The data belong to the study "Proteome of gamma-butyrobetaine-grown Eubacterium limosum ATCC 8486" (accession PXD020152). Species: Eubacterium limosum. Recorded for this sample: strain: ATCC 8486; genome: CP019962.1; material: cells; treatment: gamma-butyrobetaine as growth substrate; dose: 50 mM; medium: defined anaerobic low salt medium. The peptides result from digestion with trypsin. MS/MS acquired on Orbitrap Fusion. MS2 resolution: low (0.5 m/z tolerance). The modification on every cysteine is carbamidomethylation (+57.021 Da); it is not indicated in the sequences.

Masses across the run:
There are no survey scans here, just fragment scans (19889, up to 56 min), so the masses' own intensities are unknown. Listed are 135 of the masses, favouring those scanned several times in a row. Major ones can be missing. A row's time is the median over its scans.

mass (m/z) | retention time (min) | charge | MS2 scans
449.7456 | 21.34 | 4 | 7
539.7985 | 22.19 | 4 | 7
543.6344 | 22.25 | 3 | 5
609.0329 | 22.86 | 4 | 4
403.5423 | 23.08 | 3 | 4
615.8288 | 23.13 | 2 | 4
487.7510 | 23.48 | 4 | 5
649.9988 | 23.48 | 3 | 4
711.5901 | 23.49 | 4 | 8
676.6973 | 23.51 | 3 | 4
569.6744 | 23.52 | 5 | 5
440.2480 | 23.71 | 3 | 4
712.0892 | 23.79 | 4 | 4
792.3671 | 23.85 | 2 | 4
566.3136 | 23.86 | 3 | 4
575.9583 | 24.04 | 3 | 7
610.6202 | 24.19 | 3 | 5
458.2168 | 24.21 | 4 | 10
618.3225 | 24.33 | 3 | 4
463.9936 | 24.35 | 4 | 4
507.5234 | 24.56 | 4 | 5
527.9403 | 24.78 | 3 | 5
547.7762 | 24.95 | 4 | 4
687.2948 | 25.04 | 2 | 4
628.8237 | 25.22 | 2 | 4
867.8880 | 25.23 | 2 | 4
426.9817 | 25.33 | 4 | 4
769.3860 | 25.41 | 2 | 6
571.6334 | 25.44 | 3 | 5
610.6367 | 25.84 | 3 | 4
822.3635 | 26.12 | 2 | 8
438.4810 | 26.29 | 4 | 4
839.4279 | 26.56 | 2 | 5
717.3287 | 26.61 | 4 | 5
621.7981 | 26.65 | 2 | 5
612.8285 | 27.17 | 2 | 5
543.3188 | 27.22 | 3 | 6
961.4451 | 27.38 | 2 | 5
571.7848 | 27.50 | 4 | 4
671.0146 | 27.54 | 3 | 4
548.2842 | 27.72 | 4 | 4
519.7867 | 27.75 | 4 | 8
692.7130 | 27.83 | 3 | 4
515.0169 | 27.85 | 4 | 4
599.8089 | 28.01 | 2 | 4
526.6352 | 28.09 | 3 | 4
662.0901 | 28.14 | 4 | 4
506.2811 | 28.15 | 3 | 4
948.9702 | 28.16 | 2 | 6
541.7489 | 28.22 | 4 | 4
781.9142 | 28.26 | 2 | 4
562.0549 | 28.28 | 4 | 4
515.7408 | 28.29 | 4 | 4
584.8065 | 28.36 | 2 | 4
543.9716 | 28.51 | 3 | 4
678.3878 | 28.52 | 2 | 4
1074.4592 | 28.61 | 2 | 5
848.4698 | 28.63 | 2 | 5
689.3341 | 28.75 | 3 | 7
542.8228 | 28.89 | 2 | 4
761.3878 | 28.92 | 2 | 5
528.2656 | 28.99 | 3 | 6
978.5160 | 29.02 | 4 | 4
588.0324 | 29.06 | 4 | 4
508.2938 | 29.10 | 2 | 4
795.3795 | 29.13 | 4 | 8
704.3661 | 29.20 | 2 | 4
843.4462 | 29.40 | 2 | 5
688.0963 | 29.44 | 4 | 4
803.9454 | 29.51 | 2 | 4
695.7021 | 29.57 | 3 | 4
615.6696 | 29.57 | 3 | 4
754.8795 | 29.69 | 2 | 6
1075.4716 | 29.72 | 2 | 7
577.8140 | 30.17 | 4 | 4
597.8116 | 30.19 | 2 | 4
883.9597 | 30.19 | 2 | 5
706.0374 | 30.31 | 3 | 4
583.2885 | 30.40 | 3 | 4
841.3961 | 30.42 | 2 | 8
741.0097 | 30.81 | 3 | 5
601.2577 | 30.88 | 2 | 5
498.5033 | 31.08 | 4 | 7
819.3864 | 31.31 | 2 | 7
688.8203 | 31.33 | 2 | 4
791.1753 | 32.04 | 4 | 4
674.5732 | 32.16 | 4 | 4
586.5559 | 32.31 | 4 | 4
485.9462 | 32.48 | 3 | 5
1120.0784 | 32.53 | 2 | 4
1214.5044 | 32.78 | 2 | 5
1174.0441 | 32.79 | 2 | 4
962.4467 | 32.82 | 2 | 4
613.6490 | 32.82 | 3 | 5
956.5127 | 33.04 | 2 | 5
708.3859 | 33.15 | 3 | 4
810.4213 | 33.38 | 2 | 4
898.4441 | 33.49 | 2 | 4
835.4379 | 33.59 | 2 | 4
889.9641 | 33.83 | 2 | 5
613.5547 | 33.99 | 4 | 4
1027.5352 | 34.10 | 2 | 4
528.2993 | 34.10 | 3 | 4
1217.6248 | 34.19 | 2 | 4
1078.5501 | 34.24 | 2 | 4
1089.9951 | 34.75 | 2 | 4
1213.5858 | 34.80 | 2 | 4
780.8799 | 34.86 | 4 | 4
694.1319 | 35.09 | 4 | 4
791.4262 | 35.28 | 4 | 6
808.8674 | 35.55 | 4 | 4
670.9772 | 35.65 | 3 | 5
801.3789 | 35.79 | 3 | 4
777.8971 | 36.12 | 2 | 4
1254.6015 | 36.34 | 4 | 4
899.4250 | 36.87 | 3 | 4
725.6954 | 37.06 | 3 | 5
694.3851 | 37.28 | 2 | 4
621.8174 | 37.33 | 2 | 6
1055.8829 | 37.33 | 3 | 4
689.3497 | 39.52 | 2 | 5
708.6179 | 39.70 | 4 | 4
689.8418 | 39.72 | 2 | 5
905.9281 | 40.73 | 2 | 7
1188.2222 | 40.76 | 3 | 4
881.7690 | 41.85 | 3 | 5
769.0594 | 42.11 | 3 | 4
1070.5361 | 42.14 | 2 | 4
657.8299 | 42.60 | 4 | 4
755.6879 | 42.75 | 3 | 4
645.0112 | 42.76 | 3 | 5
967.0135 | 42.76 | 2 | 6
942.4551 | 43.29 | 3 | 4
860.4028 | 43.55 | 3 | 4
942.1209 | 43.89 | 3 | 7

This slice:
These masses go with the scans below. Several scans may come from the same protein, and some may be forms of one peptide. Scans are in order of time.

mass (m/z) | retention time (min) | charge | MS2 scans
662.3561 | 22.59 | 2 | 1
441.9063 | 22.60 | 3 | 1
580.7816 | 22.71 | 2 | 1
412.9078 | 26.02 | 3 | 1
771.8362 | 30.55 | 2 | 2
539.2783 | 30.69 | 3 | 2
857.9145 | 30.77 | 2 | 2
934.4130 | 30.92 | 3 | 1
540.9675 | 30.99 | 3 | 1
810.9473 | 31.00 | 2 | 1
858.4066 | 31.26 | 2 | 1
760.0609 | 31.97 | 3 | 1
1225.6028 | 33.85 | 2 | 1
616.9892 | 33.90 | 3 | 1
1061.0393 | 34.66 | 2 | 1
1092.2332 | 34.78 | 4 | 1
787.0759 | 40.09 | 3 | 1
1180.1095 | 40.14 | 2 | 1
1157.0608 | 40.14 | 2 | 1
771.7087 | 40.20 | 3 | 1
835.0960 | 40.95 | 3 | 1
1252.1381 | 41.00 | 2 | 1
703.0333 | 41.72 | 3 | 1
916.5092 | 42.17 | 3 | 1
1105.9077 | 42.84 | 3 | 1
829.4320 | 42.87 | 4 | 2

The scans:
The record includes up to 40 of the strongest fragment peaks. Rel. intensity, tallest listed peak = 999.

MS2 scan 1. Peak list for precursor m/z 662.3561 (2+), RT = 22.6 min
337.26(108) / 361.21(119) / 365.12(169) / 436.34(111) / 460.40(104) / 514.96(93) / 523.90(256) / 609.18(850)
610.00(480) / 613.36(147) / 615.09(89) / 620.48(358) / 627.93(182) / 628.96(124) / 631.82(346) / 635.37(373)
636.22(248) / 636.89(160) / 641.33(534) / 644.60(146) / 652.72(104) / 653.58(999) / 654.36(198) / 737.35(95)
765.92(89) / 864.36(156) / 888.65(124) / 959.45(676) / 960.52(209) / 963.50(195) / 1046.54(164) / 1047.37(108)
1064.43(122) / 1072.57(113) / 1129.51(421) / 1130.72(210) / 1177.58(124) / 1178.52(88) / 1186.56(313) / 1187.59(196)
Annotated peaks: 361.21 is y3 +TIK, 460.40 is y4 +V, 959.45 is y9, 1072.57 is y10 +I, 1129.51 is y11 +G, 1186.56 is y12 +G, 365.12 is b4, 864.36 is b9, 963.50 is b10 +V, 1064.43 is b11 +T, 1177.58 is b12 +I, 1046.54 is b11-18, 653.58 is precursor-18(2+), 960.52 is y9 M+1, 1047.37 is b11-18 M+1, 1178.52 is b12 M+1, 1187.59 is y12 M+1
Best match: HGGIANNAEVTIK (confidence 0.99)

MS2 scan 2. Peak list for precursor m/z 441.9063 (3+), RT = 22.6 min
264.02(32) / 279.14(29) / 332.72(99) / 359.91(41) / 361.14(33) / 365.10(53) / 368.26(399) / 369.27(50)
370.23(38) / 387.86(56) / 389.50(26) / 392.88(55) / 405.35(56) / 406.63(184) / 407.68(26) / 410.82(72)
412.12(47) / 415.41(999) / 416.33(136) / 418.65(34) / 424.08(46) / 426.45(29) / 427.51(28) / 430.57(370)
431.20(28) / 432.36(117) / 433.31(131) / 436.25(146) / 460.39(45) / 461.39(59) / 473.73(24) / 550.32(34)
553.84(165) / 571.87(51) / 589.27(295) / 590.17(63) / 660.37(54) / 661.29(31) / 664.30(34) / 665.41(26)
Annotated peaks: 460.39 is y4, 660.37 is y6 +AE, 365.10 is b4, 550.32 is b6 +AN, 664.30 is b7 +N, 332.72 is b7(2+), 368.26 is b8(2+) +A, 589.27 is y5 or b12(2+)
Best match: HGGIANNAEVTIK (confidence 0.99)

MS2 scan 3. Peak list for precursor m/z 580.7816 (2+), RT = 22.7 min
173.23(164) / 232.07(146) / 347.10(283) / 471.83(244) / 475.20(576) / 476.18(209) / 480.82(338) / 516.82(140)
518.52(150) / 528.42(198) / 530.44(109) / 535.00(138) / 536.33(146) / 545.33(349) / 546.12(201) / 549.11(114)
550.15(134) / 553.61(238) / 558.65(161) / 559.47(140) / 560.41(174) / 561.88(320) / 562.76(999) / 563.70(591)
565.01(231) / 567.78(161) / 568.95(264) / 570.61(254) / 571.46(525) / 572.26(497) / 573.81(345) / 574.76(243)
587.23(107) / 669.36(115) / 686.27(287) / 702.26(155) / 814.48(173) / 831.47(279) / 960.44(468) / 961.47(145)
Annotated peaks: 232.07 is y2 +GR, 347.10 is y3 +N(deam), 475.20 is y4 +Q, 702.26 is y6 +QV, 831.47 is y7 +E, 960.44 is y8 +E, 480.82 is y8(2+), 587.23 is b5, 686.27 is b6 +V, 814.48 is b7 +Q, 669.36 is b6-17, 173.23 is a2, 571.46 is precursor-18(2+), 476.18 is y4 M+1, 961.47 is y8 M+1
Best match: SIEEQVQN(deam)GR (confidence 0.98)

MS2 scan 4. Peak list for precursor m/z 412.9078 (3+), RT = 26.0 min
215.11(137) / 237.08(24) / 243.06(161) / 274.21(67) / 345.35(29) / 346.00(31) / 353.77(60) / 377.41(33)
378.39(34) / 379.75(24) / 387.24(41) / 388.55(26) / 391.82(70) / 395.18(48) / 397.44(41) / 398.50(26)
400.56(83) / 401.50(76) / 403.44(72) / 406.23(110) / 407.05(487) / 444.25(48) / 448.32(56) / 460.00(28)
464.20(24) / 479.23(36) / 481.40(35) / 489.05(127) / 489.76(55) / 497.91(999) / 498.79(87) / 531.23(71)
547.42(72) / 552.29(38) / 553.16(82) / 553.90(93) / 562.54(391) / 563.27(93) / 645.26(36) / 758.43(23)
Annotated peaks: 274.21 is y2 +VR, 387.24 is y3 +I, 444.25 is y4 +G, 531.23 is y5 +S, 645.26 is y6 +N, 758.43 is y7 +I, 379.75 is y7(2+), 448.32 is y8(2+) +H, 497.91 is y9(2+) +V, 562.54 is y10(2+) +E, 243.06 is b2 +LE, 479.23 is b4 +VH, 353.77 is b6(2+) +IN, 215.11 is a2, 407.05 is precursor-18(3+)
Best match: LEVHINSGIVR (confidence 0.99)

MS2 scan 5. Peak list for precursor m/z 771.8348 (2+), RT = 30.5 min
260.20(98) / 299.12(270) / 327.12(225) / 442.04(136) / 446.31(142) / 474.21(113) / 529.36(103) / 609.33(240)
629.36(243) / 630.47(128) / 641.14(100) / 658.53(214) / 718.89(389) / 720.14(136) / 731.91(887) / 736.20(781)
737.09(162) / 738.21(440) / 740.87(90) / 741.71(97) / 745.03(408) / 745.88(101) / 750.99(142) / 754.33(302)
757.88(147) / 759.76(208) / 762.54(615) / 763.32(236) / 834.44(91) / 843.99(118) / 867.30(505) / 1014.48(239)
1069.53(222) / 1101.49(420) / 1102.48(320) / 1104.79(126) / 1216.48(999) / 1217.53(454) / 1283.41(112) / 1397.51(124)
Annotated peaks: 260.20 is y2 +LK, 446.31 is y4 +GE, 609.33 is y5 +Y, 738.21 is y6 +E, 867.30 is y7 +E, 1014.48 is y8 +F, 1101.49 is y9 +S, 1216.48 is y10 +D, 327.12 is b2 +YY, 442.04 is b3 +D, 529.36 is b4 +S, 1283.41 is b10, 299.12 is a2, 762.54 is precursor-18(2+), 1102.48 is y9 M+1, 1217.53 is y10 M+1
Best match: YYDSFEEYGELK (confidence 0.99)

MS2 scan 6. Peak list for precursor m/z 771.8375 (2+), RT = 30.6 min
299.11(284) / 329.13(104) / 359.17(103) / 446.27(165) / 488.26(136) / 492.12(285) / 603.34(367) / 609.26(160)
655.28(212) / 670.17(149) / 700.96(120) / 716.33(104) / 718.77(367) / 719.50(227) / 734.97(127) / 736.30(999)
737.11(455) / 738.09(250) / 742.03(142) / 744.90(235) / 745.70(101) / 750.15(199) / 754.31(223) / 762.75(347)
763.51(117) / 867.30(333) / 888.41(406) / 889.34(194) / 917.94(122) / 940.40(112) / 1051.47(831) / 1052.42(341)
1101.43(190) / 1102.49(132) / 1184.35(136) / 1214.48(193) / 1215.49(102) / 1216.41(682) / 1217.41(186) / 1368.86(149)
The same precursor as scan 5 and at about the same time. The peaks in common include that scan's y4, y5, y7, y9 and y10.
Annotated peaks: 446.27 is y4, 609.26 is y5 +Y, 867.30 is y7 +EE, 1101.43 is y9 +SF, 1216.41 is y10 +D, 299.11 is a2, 762.75 is precursor-18(2+), 1102.49 is y9 M+1, 1217.41 is y10 M+1
Best match: YYDSFEEYGELK (confidence 0.99)

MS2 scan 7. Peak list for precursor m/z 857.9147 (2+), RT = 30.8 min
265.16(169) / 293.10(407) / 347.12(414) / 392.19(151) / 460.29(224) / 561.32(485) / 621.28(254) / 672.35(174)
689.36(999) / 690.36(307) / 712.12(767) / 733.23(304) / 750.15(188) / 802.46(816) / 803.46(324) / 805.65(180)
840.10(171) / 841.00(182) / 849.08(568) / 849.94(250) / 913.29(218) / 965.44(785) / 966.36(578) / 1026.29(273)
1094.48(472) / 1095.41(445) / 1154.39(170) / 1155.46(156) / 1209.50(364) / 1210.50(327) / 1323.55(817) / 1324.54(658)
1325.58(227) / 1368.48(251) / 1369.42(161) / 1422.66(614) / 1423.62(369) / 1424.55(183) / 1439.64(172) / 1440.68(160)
Annotated peaks: 347.12 is y3 +AEK, 460.29 is y4 +L, 561.32 is y5 +T, 689.36 is y6 +Q, 802.46 is y7 +I, 965.44 is y8 +Y, 1094.48 is y9 +E, 1209.50 is y10 +D, 1323.55 is y11 +N, 1422.66 is y12 +V, 712.12 is y12(2+), 293.10 is b2 +YE, 392.19 is b3 +V, 621.28 is b5 +ND, 750.15 is b6 +E, 913.29 is b7 +Y, 1026.29 is b8 +I, 1154.39 is b9 +Q, 1368.48 is b11 +TL, 1439.64 is b12 +A, 672.35 is y6-17, 733.23 is b6-17, 265.16 is a2, 849.08 is precursor-18(2+), 690.36 is y6 M+1, 803.46 is y7 M+1, 966.36 is y8 M+1, 1155.46 is b9 M+1, 1210.50 is y10 M+1, 1324.54 is y11 M+1, 1369.42 is b11 M+1, 1423.62 is y12 M+1, 1440.68 is b12 M+1
Best match: YEVNDEYIQTLAEK (confidence 0.99)

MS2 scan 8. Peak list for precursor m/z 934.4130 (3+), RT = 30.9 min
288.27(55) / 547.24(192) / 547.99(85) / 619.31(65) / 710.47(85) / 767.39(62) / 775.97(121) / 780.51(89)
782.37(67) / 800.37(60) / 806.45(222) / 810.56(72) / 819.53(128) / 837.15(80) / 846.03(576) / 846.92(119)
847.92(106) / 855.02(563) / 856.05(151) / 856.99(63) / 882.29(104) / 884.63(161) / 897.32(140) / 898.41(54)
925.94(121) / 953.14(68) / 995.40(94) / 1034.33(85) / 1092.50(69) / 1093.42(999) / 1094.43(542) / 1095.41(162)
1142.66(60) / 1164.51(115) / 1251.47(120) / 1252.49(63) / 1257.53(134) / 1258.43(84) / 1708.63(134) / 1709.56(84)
Annotated peaks: nothing assigned
Best match: no peptide assigned

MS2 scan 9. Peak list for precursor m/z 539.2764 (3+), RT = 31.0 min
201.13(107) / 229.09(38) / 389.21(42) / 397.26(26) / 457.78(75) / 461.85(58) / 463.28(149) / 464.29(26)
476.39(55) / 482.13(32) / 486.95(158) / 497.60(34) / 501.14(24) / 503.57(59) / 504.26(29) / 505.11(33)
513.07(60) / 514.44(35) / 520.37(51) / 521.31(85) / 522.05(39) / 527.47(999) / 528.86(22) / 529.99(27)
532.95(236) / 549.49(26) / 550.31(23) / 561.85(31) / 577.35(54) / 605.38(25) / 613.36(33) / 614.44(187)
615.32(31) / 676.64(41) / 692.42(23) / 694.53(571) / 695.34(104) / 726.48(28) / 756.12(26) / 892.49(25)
Annotated peaks: 476.39 is y4, 577.35 is y5 +T, 457.78 is y8(2+) +HLS, 514.44 is y9(2+) +L, 694.53 is y12(2+) +CEA, 463.28 is y12(3+), 229.09 is b2 +DL, 520.37 is b9(2+), 201.13 is a2, 614.44 is b11(2+) or y11(2+)
Best match: DLCEALHLSTSTIR (confidence 0.99)

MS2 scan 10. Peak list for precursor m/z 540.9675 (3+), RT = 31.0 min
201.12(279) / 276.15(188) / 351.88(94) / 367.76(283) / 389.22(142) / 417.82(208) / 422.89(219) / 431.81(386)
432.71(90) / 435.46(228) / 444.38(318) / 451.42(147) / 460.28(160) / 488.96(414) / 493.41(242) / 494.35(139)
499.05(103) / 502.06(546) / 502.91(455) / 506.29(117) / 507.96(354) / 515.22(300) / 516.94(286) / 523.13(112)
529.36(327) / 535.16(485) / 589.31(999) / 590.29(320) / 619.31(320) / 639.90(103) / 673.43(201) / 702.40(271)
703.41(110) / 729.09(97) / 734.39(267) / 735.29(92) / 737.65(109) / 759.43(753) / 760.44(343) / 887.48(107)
Annotated peaks: 389.22 is y3 +LEK, 589.31 is y5 +SL, 702.40 is y6 +L, 351.88 is y6(2+), 759.43 is y7 +G, 887.48 is y8 +Q, 444.38 is y8(2+), 502.06 is y9(2+) +D, 506.29 is b4, 619.31 is b5 +I, 734.39 is b6 +D, 367.76 is b6(2+), 431.81 is b7(2+) +Q, 460.28 is b8(2+) +G, 516.94 is b9(2+) +L, 422.89 is b7-18(2+), 451.42 is b8-18(2+), 507.96 is b9-18(2+), 276.15 is y2 or b2, 673.43 is y12(2+) or b12(2+), 729.09 is b13-18(2+) or y13-17(2+), 737.65 is y13(2+) or b13(2+), 535.16 is precursor-18(3+), 590.29 is y5 M+1, 703.41 is y6 M+1, 735.29 is b6 M+1, 760.44 is y7 M+1
Best match: FKETIDQGLSLLEK (confidence 0.99)

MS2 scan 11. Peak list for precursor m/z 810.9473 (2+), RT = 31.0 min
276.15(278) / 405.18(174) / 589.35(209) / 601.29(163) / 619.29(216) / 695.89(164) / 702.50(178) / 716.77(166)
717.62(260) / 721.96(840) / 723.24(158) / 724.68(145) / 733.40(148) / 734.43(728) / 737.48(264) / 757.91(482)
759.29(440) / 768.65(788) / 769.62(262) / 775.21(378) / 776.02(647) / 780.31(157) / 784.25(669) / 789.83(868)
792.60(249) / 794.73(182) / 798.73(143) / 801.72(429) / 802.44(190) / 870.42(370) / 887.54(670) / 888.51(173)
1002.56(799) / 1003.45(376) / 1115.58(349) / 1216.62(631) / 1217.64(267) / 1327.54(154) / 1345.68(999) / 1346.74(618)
The same neutral mass as scan 10, at another charge and at about the same time. The peaks in common include that scan's b5, b6, y5, y6, y7 and y8.
Annotated peaks: 589.35 is y5, 702.50 is y6 +L, 759.29 is y7 +G, 887.54 is y8 +Q, 1002.56 is y9 +D, 1115.58 is y10 +I, 1216.62 is y11 +T, 1345.68 is y12 +E, 737.48 is y13(2+) +K, 405.18 is b3 +FKE, 619.29 is b5 +TI, 734.43 is b6 +D, 601.29 is b5-18, 276.15 is y2 or b2, 801.72 is precursor-18(2+), 888.51 is y8 M+1, 1003.45 is y9 M+1, 1217.64 is y11 M+1, 1346.74 is y12 M+1
Best match: FKETIDQGLSLLEK (confidence 0.99)

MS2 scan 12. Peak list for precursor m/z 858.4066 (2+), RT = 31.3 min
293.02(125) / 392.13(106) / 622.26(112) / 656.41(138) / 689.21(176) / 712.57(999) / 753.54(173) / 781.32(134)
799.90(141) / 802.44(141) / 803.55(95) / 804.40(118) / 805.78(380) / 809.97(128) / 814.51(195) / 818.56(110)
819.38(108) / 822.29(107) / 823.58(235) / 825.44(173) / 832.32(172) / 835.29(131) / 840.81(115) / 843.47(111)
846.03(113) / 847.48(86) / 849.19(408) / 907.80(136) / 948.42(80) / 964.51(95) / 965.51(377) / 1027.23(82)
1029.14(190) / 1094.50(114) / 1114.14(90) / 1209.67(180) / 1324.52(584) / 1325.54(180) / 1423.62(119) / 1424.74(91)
Compared with scan 7, this peptide measures about 0.98 Da heavier. Recurring here: that scan's b2, b3, y6, y7, y8, y9, y10 and y12(2+).
Annotated peaks: 689.21 is y6, 802.44 is y7 +I, 965.51 is y8 +Y, 1094.50 is y9 +E, 1209.67 is y10 +D, 1324.52 is y11 +N(deam), 1423.62 is y12 +V, 712.57 is y12(2+), 293.02 is b2 +YE, 392.13 is b3 +V, 622.26 is b5 +N(deam)D, 1027.23 is b8 +EYI, 948.42 is y8-17, 849.19 is precursor-18(2+), 803.55 is y7 M+1, 1325.54 is y11 M+1, 1424.74 is y12 M+1
Best match: YEVN(deam)DEYIQTLAEK (confidence 0.99)

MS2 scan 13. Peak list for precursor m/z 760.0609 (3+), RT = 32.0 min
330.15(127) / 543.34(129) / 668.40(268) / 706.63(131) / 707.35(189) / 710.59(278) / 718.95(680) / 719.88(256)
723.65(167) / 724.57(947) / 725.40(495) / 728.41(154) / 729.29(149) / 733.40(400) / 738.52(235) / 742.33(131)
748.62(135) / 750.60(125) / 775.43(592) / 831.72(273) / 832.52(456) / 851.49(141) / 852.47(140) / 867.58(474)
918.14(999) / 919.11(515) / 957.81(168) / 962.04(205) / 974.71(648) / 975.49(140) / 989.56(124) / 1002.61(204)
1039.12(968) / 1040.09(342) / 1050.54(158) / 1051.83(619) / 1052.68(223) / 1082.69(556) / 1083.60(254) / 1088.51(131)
Annotated peaks: 668.40 is y11(2+), 718.95 is y12(2+) +T, 775.43 is y13(2+) +I, 831.72 is y14(2+) +L, 867.58 is y15(2+) +A, 918.14 is y16(2+) +T, 974.71 is y17(2+) +I, 1039.12 is y18(2+) +E, 1082.69 is y19(2+) +S, 330.15 is b3 +ISE, 728.41 is b7, 1051.83 is b19(2+), 1088.51 is y9-17
Best match: ISEITALITDDDANPEYIKR picked at isotope +1 (confidence 0.99)

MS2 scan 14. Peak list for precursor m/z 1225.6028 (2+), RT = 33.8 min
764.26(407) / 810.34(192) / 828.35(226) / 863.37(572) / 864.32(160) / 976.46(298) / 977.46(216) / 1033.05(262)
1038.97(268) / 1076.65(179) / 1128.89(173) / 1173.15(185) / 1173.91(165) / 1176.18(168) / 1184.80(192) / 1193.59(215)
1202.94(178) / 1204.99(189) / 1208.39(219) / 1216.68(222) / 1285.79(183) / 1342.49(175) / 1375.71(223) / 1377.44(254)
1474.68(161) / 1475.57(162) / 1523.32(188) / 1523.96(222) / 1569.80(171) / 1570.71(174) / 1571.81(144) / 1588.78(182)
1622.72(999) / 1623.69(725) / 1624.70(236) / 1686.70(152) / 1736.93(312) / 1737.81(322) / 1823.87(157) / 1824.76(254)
Annotated peaks: nothing assigned
Best match: not identified

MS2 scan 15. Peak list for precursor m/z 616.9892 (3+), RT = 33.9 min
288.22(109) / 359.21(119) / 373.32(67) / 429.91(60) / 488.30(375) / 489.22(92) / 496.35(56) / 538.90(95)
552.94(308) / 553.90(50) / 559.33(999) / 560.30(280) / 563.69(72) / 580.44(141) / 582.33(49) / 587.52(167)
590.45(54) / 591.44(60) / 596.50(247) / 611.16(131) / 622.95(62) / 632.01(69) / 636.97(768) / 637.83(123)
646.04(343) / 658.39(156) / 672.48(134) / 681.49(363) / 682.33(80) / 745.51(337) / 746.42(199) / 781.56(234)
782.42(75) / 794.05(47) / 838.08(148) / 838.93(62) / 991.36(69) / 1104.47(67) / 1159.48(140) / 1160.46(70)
Annotated peaks: 288.22 is y2 +LR, 359.21 is y3 +A, 488.30 is y4 +E, 559.33 is y5 +A, 658.39 is y6 +V, 745.51 is y7 +S, 373.32 is y7(2+), 429.91 is y8(2+) +L, 794.05 is y14(2+), 991.36 is b8, 496.35 is b8(2+), 1104.47 is b9 +L, 552.94 is b9(2+), 596.50 is b10(2+) +S, 646.04 is b11(2+) +V, 681.49 is b12(2+) +A, 781.56 is b14(2+) +EA, 838.08 is b15(2+) +L, 587.52 is b10-18(2+), 636.97 is b11-18(2+), 672.48 is b12-18(2+), 611.16 is precursor-18(3+), 489.22 is y4 M+1, 560.30 is y5 M+1, 746.42 is y7 M+1
Best match: YVELHDAYLSVAEALR (confidence 0.99)

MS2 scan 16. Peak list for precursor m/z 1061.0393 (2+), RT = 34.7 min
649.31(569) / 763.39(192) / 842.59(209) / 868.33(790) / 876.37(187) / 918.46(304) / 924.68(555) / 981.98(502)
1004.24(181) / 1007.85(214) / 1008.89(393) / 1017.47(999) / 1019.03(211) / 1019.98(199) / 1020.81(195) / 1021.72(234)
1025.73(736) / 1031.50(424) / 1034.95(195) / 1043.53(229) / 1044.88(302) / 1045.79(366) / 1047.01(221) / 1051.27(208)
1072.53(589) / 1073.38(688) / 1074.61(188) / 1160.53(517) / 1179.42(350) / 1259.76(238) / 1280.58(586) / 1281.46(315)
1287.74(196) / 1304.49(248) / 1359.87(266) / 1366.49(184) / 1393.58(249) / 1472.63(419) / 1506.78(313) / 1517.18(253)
Annotated peaks: 649.31 is y5, 763.39 is y6 +N, 1179.42 is y10, 1280.58 is y11 +T, 1393.58 is y12 +I, 1506.78 is y13 +L, 1472.63 is b14, 1281.46 is y11 M+1
Best match: ISEITALITDDDANPEYIK (confidence 0.90)

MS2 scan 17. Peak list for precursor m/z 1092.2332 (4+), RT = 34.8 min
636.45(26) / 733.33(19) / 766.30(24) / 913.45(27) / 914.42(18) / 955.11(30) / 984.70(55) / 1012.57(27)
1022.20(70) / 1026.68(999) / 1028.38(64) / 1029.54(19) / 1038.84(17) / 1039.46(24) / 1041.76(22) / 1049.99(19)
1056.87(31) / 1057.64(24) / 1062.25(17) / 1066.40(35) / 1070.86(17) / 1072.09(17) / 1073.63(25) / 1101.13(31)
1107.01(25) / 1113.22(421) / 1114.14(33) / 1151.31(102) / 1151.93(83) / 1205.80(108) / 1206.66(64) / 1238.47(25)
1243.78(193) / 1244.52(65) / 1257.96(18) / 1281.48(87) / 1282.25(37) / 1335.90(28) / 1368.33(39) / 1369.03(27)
Annotated peaks: 1113.22 is y30(3+), 1151.31 is y31(3+) +D, 1205.80 is y32(3+) +Y, 1243.78 is y33(3+) +N, 1281.48 is y34(3+) +L, 636.45 is b5, 913.45 is b7 +NY, 1028.38 is b8 +D, 914.42 is b7 M+1, 1029.54 is b8 M+1
Best match: FDPYLNYDPGTMSPYQHGEVFVTDDGAETDLDLGHYER picked at isotope +2 (confidence 0.80); or FDPYLN(deam)YDPGTMSPYQHGEVFVTDDGAETDLDLGHYER picked at isotope +1 (confidence 0.05); or something else (confidence 0.15)
A deamidated peptide is hard to tell from a heavier isotope of the unmodified one.

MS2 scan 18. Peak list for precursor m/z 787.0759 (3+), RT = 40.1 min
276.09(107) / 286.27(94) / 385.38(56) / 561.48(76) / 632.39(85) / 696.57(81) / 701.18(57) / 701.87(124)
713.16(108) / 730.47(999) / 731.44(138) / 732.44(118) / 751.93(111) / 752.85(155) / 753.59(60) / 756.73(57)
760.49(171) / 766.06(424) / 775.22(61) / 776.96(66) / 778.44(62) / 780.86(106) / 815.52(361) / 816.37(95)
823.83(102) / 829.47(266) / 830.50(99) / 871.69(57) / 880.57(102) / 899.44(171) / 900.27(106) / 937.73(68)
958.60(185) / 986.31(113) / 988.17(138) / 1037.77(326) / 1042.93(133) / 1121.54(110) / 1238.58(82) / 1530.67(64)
Annotated peaks: 276.09 is y2 +EK, 730.47 is y6, 829.47 is y7 +V, 958.60 is y8 +E, 1121.54 is y9 +Y, 561.48 is y9(2+), 823.83 is y14(2+), 880.57 is y15(2+) +L, 937.73 is y16(2+) +N, 988.17 is y17(2+) +T, 1037.77 is y18(2+) +V, 286.27 is b3 +DAV, 385.38 is b4 +V, 899.44 is b9, 1238.58 is b12 +PEL, 701.18 is b13(2+) +Y, 1530.67 is b14 +E, 766.06 is b14(2+), 815.52 is b15(2+) +V, 986.31 is b18(2+) +PLM, 1042.93 is b19(2+) +L, 756.73 is b14-18(2+), 731.44 is y6 M+1, 830.50 is y7 M+1, 900.27 is b9 M+1
Best match: DAVVTNLDAPELYEVPLMLEK (confidence 0.99)

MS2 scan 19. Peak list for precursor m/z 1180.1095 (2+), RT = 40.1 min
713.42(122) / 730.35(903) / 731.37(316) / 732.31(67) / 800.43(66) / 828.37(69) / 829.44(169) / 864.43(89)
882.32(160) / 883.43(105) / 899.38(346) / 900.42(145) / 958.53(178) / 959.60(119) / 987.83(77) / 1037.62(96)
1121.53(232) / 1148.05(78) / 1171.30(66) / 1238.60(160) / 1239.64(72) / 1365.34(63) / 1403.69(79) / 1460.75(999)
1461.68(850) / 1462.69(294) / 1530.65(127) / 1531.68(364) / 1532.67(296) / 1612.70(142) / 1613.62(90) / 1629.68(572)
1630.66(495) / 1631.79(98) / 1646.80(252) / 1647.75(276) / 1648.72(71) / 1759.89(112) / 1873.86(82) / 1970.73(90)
The same neutral mass as scan 18, at another charge and at about the same time. The peaks in common include scan 18's b12, b14, y6, y7, y8, y9, y17(2+) and y18(2+).
Annotated peaks: 730.35 is y6, 829.44 is y7 +V, 958.53 is y8 +E, 1121.53 is y9 +Y, 1460.75 is y12 +PEL, 1531.68 is y13 +A, 1646.80 is y14 +D, 1759.89 is y15 +L, 1873.86 is y16 +N, 987.83 is y17(2+) +T, 1037.62 is y18(2+) +V, 713.42 is b7, 828.37 is b8 +D, 899.38 is b9 +A, 1238.60 is b12 +PEL, 1530.65 is b14 +YE, 1629.68 is b15 +V, 882.32 is b9-17, 1612.70 is b15-17, 800.43 is a8, 1171.30 is precursor-18(2+), 731.37 is y6 M+1, 883.43 is b9-17 M+1, 900.42 is b9 M+1, 959.60 is y8 M+1, 1239.64 is b12 M+1, 1461.68 is y12 M+1, 1532.67 is y13 M+1, 1613.62 is b15-17 M+1, 1630.66 is b15 M+1, 1647.75 is y14 M+1
Best match: DAVVTNLDAPELYEVPLMLEK (confidence 0.99)

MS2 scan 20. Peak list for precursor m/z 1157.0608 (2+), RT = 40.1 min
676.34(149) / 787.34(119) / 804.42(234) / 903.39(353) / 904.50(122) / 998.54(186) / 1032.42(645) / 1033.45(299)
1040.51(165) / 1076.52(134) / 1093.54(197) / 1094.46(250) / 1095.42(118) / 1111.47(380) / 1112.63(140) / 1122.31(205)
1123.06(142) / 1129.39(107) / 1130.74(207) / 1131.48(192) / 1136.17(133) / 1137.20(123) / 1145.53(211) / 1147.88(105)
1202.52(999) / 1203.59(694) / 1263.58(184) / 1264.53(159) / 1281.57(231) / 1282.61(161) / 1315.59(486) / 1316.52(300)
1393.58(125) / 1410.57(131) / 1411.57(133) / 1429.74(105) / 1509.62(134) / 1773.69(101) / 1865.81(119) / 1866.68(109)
Annotated peaks: 676.34 is y6, 804.42 is y7 +Q, 903.39 is y8 +V, 1032.42 is y9 +E, 1145.53 is y10 +L, 1202.52 is y11 +G, 1315.59 is y12 +L, 1773.69 is y16, 998.54 is b9, 1111.47 is b10 +L, 1281.57 is b12 +GL, 1410.57 is b13 +E, 1509.62 is b14 +V, 1865.81 is b17 +QDL, 787.34 is y7-17, 1093.54 is b10-18, 1094.46 is b10-17, 1263.58 is b12-18, 1393.58 is b13-17, 1147.88 is precursor-18(2+), 904.50 is y8 M+1, 1033.45 is y9 M+1, 1095.42 is b10-17 M+1, 1112.63 is b10 M+1, 1203.59 is y11 M+1, 1282.61 is b12 M+1, 1316.52 is y12 M+1, 1866.68 is b17 M+1
Best match: FSFASACNLLGLEVQDLDEGK (confidence 0.90)

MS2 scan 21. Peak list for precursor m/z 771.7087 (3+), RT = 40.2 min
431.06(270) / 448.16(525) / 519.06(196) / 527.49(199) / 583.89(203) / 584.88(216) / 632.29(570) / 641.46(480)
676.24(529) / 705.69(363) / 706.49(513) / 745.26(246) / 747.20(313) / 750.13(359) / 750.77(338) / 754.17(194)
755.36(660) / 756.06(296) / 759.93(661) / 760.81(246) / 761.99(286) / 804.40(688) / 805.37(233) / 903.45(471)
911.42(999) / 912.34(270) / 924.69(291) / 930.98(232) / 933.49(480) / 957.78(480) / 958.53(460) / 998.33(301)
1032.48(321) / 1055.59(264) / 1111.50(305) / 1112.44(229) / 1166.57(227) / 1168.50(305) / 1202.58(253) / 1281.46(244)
The same neutral mass as scan 20, in a different charge state and at about the same time. Recurring here: scan 20's b9, b10, b12, y6, y7, y8, y9 and y11.
Annotated peaks: 448.16 is y4, 676.24 is y6 +DL, 804.40 is y7 +Q, 903.45 is y8 +V, 1032.48 is y9 +E, 1202.58 is y11 +GL, 930.98 is y17(2+), 998.33 is b9, 1111.50 is b10 +L, 1168.50 is b11 +G, 584.88 is b11(2+), 1281.46 is b12 +L, 641.46 is b12(2+), 705.69 is b13(2+) +E, 755.36 is b14(2+) +V, 933.49 is b17(2+) +QDL, 1055.59 is b19(2+) +DE, 431.06 is y4-17, 632.29 is b12-18(2+), 924.69 is b17-18(2+), 805.37 is y7 M+1, 1112.44 is b10 M+1
Best match: FSFASACNLLGLEVQDLDEGK (confidence 0.90)

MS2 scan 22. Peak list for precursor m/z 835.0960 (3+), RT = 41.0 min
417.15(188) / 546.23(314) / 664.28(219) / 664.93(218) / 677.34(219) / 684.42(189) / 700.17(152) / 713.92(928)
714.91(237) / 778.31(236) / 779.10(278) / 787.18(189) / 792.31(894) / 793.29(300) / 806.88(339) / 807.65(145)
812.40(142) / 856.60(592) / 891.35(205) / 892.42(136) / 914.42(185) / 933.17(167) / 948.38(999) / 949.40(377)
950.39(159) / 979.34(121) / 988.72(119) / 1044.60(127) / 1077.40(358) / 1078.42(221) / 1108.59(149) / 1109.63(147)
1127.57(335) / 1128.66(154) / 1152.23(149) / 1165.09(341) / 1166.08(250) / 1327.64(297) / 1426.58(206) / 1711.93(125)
Annotated peaks: 417.15 is y3 +ELR, 546.23 is y4 +E, 677.34 is y5 +M, 792.31 is y6 +D, 891.35 is y7 +V, 948.38 is y8 +G, 1077.40 is y9 +E, 988.72 is y18(2+), 1152.23 is y21(2+) +VID, 684.42 is b7, 812.40 is b8 +Q, 1127.57 is b11 +TTI, 1327.64 is b13 +AE, 664.28 is b13(2+), 1426.58 is b14 +V, 713.92 is b14(2+), 778.31 is b15(2+) +E, 806.88 is b16(2+) +G, 1711.93 is b17 +V, 856.60 is b17(2+), 914.42 is b18(2+) +D, 1108.59 is b21(2+) +MEE, 1165.09 is b22(2+) +L, 979.34 is b19(2+) or y18-18(2+), 793.29 is y6 M+1, 892.42 is y7 M+1, 949.40 is y8 M+1, 1078.42 is y9 M+1, 1128.66 is b11 M+1
Best match: VTVIDGVQTTIAEVEGVDMEELR (confidence 0.99)

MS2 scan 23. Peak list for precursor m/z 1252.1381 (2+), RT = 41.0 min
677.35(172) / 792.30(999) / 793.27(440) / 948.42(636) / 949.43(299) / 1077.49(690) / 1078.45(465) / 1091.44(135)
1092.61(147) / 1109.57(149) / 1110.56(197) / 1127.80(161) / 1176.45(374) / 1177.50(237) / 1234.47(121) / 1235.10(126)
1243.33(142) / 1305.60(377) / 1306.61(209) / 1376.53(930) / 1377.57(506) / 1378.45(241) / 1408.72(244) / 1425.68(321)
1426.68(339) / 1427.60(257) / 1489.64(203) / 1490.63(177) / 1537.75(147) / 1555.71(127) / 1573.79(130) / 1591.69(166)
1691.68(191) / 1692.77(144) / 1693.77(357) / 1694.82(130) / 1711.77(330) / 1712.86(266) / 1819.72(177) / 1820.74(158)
Same neutral mass as scan 22, at another charge and at about the same time. The peaks in common include that scan's b14, b17, y5, y6, y8 and y9.
Annotated peaks: 677.35 is y5, 792.30 is y6 +D, 948.42 is y8 +GV, 1077.49 is y9 +E, 1176.45 is y10 +V, 1305.60 is y11 +E, 1376.53 is y12 +A, 1489.64 is y13 +I, 1691.68 is y15 +TT, 1819.72 is y16 +Q, 1426.68 is b14, 1555.71 is b15 +E, 1711.77 is b17 +GV, 1109.57 is b11-18, 1110.56 is b11-17, 1408.72 is b14-18, 1537.75 is b15-18, 1693.77 is b17-18, 1243.33 is precursor-18(2+), 793.27 is y6 M+1, 949.43 is y8 M+1, 1078.45 is y9 M+1, 1177.50 is y10 M+1, 1306.61 is y11 M+1, 1377.57 is y12 M+1, 1427.60 is b14 M+1, 1490.63 is y13 M+1, 1692.77 is y15 M+1, 1712.86 is b17 M+1, 1820.74 is y16 M+1
Best match: VTVIDGVQTTIAEVEGVDMEELR (confidence 0.90)

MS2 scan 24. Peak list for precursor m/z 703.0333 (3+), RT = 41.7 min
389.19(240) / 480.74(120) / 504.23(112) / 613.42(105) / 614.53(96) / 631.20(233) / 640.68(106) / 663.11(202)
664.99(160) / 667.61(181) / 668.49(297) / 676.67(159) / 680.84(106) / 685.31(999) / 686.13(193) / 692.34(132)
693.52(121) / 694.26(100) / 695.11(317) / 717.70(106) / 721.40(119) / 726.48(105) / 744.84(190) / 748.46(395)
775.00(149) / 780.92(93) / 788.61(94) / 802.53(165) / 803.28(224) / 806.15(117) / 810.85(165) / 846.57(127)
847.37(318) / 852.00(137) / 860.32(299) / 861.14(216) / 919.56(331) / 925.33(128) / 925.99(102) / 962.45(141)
Annotated peaks: 389.19 is y3 +ELK, 748.46 is y6 +EMV, 847.37 is y7 +V, 664.99 is y12(2+), 802.53 is y15(2+) +GMS, 919.56 is y17(2+) +FS, 504.23 is b5, 692.34 is b7 +GM, 744.84 is b15(2+)
Best match: GLVFSGMSPDGVLVEMVELK (confidence 0.90)

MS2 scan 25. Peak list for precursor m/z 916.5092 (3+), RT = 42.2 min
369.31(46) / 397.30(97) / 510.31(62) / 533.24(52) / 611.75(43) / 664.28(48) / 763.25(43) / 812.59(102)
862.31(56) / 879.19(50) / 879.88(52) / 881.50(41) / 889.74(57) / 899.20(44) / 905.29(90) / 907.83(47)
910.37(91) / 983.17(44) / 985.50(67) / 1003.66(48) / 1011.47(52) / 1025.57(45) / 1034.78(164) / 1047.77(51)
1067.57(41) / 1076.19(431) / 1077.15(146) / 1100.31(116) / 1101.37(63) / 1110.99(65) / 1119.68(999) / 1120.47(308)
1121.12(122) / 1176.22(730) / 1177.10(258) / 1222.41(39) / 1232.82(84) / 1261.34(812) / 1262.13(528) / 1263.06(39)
Annotated peaks: 1100.31 is y10, 812.59 is y15(2+), 983.17 is y18(2+) +ELV, 1047.77 is y19(2+) +E, 1076.19 is y20(2+) +G, 1119.68 is y21(2+) +S, 1176.22 is y22(2+) +I, 1232.82 is y23(2+) +L, 1261.34 is y24(2+) +G, 397.30 is b4, 510.31 is b5 +I, 369.31 is a4, 1101.37 is y10 M+1
Best match: IIGLISGEELVSEVHAGEDVLVLLDK (confidence 0.90)

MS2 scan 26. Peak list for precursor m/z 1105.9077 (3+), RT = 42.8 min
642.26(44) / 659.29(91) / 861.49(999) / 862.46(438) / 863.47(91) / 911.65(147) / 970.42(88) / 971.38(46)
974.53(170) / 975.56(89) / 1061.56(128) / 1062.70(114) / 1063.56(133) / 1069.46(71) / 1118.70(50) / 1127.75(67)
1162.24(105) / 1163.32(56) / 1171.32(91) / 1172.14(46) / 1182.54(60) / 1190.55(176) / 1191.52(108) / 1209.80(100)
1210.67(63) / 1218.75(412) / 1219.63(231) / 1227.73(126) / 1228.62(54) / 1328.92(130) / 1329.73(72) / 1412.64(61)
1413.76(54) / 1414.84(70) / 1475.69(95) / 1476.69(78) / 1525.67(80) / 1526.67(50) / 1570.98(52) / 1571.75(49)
Annotated peaks: 861.49 is y7, 974.53 is y8 +L, 1061.56 is y9 +S, 1190.55 is y10 +E, 1475.69 is y13 +GDI, 1328.92 is y25(2+), 659.29 is b7, 970.42 is b10 +PDV, 1069.46 is b11 +V, 1182.54 is b12 +I, 1412.64 is b14 +TE, 1525.67 is b15 +I, 1127.75 is b23(2+), 1171.32 is b24(2+) +S, 1227.73 is b25(2+) +L, 1570.98 is b31(2+), 911.65 is b19-18(2+), 1118.70 is b23-18(2+), 1162.24 is b24-18(2+), 1218.75 is b25-18(2+), 862.46 is y7 M+1, 971.38 is b10 M+1, 975.56 is y8 M+1, 1191.52 is y10 M+1, 1413.76 is b14 M+1, 1476.69 is y13 M+1, 1526.67 is b15 M+1
Best match: VSESAANPDVVITEIGGTVGDIESLPYLEAIR picked at isotope +1 (confidence 0.90)

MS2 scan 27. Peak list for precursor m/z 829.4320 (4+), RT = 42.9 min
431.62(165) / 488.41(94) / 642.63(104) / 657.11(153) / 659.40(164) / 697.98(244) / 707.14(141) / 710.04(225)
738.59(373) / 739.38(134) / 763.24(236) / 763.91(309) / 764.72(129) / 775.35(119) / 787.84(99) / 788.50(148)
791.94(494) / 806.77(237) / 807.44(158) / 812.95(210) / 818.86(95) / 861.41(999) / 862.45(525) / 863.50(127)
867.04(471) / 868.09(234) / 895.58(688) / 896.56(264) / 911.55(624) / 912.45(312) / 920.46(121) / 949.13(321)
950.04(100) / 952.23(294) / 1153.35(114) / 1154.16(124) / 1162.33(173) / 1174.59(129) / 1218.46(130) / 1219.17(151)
Annotated peaks: 488.41 is y4, 861.41 is y7 +PYL, 710.04 is y12(2+), 738.59 is y13(2+) +G, 867.04 is y16(2+) +GTV, 895.58 is y17(2+) +G, 952.23 is y18(2+) +I, 659.40 is b7, 791.94 is b16(2+), 920.46 is b19(2+) +GTV, 949.13 is b20(2+) +G, 911.55 is b19-18(2+), 1162.33 is b24-18(2+), 862.45 is y7 M+1
Best match: VSESAANPDVVITEIGGTVGDIESLPYLEAIR (confidence 0.90)

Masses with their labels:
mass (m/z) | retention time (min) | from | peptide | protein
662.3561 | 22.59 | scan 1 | HGGIANNAEVTIK | pyrG
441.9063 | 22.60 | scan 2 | HGGIANNAEVTIK | pyrG
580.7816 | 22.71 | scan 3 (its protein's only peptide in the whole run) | SIEEQVQN(deam)GR | Lipoprotein (A0AAC9QTV5) (rests on one peptide)
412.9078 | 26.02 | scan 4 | LEVHINSGIVR | HTH deoR-type domain-containing protein (A0AAC9QWP6)
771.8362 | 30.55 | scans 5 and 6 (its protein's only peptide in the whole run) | YYDSFEEYGELK | Lipoprotein (A0AAC9QTV5) (rests on one peptide)
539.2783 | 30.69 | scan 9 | DLCEALHLSTSTIR | HTH deoR-type domain-containing protein (A0AAC9QWP6)
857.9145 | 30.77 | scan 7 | YEVNDEYIQTLAEK | pyrG
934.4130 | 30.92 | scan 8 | unlabelled | -
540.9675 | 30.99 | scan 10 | FKETIDQGLSLLEK | alaS
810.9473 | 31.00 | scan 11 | FKETIDQGLSLLEK | alaS
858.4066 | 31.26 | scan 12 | YEVN(deam)DEYIQTLAEK | pyrG
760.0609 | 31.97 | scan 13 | ISEITALITDDDANPEYIKR picked at isotope +1 | HTH deoR-type domain-containing protein (A0AAC9QWP6)
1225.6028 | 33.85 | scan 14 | unlabelled | -
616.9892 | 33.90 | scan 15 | YVELHDAYLSVAEALR | pyrG
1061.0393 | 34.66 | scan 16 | ISEITALITDDDANPEYIK | HTH deoR-type domain-containing protein (A0AAC9QWP6)
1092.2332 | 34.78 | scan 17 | FDPYLNYDPGTMSPYQHGEVFVTDDGAETDLDLGHYER picked at isotope +2 (uncertain) | pyrG
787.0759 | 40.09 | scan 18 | DAVVTNLDAPELYEVPLMLEK | pyrG
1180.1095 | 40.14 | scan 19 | DAVVTNLDAPELYEVPLMLEK | pyrG
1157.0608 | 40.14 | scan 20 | FSFASACNLLGLEVQDLDEGK | ygeW
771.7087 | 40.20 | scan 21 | FSFASACNLLGLEVQDLDEGK | ygeW
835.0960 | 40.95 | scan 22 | VTVIDGVQTTIAEVEGVDMEELR | alaS
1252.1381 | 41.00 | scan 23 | VTVIDGVQTTIAEVEGVDMEELR | alaS
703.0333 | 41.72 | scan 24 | GLVFSGMSPDGVLVEMVELK | pyrG
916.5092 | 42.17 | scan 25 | IIGLISGEELVSEVHAGEDVLVLLDK | alaS
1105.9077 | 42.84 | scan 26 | VSESAANPDVVITEIGGTVGDIESLPYLEAIR picked at isotope +1 | pyrG
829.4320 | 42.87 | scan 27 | VSESAANPDVVITEIGGTVGDIESLPYLEAIR | pyrG

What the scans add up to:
- Scans 1, 2, 7, 12, 15, 17, 18, 19, 24, 26 and 27: 7 peptides of CTP synthase (pyrG, A0AAC9QYV7). These scans cover residues 41-78, 130-161, 236-256, 301-329 and 466-499 of its 540 residues.
- Scans 3, 5 and 6: 2 peptides of Lipoprotein (B2M23_08555, A0AAC9QTV5). These scans cover residues 38-47 and 116-127 of its 167 residues.
- Scans 4, 9, 13 and 16: 4 peptides of HTH deoR-type domain-containing protein (B2M23_16205, A0AAC9QWP6). These scans cover residues 28-41, 139-149 and 226-245 of its 284 residues.
- Scans 10, 11, 22, 23 and 25: 3 peptides of Alanine--tRNA ligase (alaS, A0AAC9QT51). These scans cover residues 359-372, 471-496 and 767-789 of its 879 residues.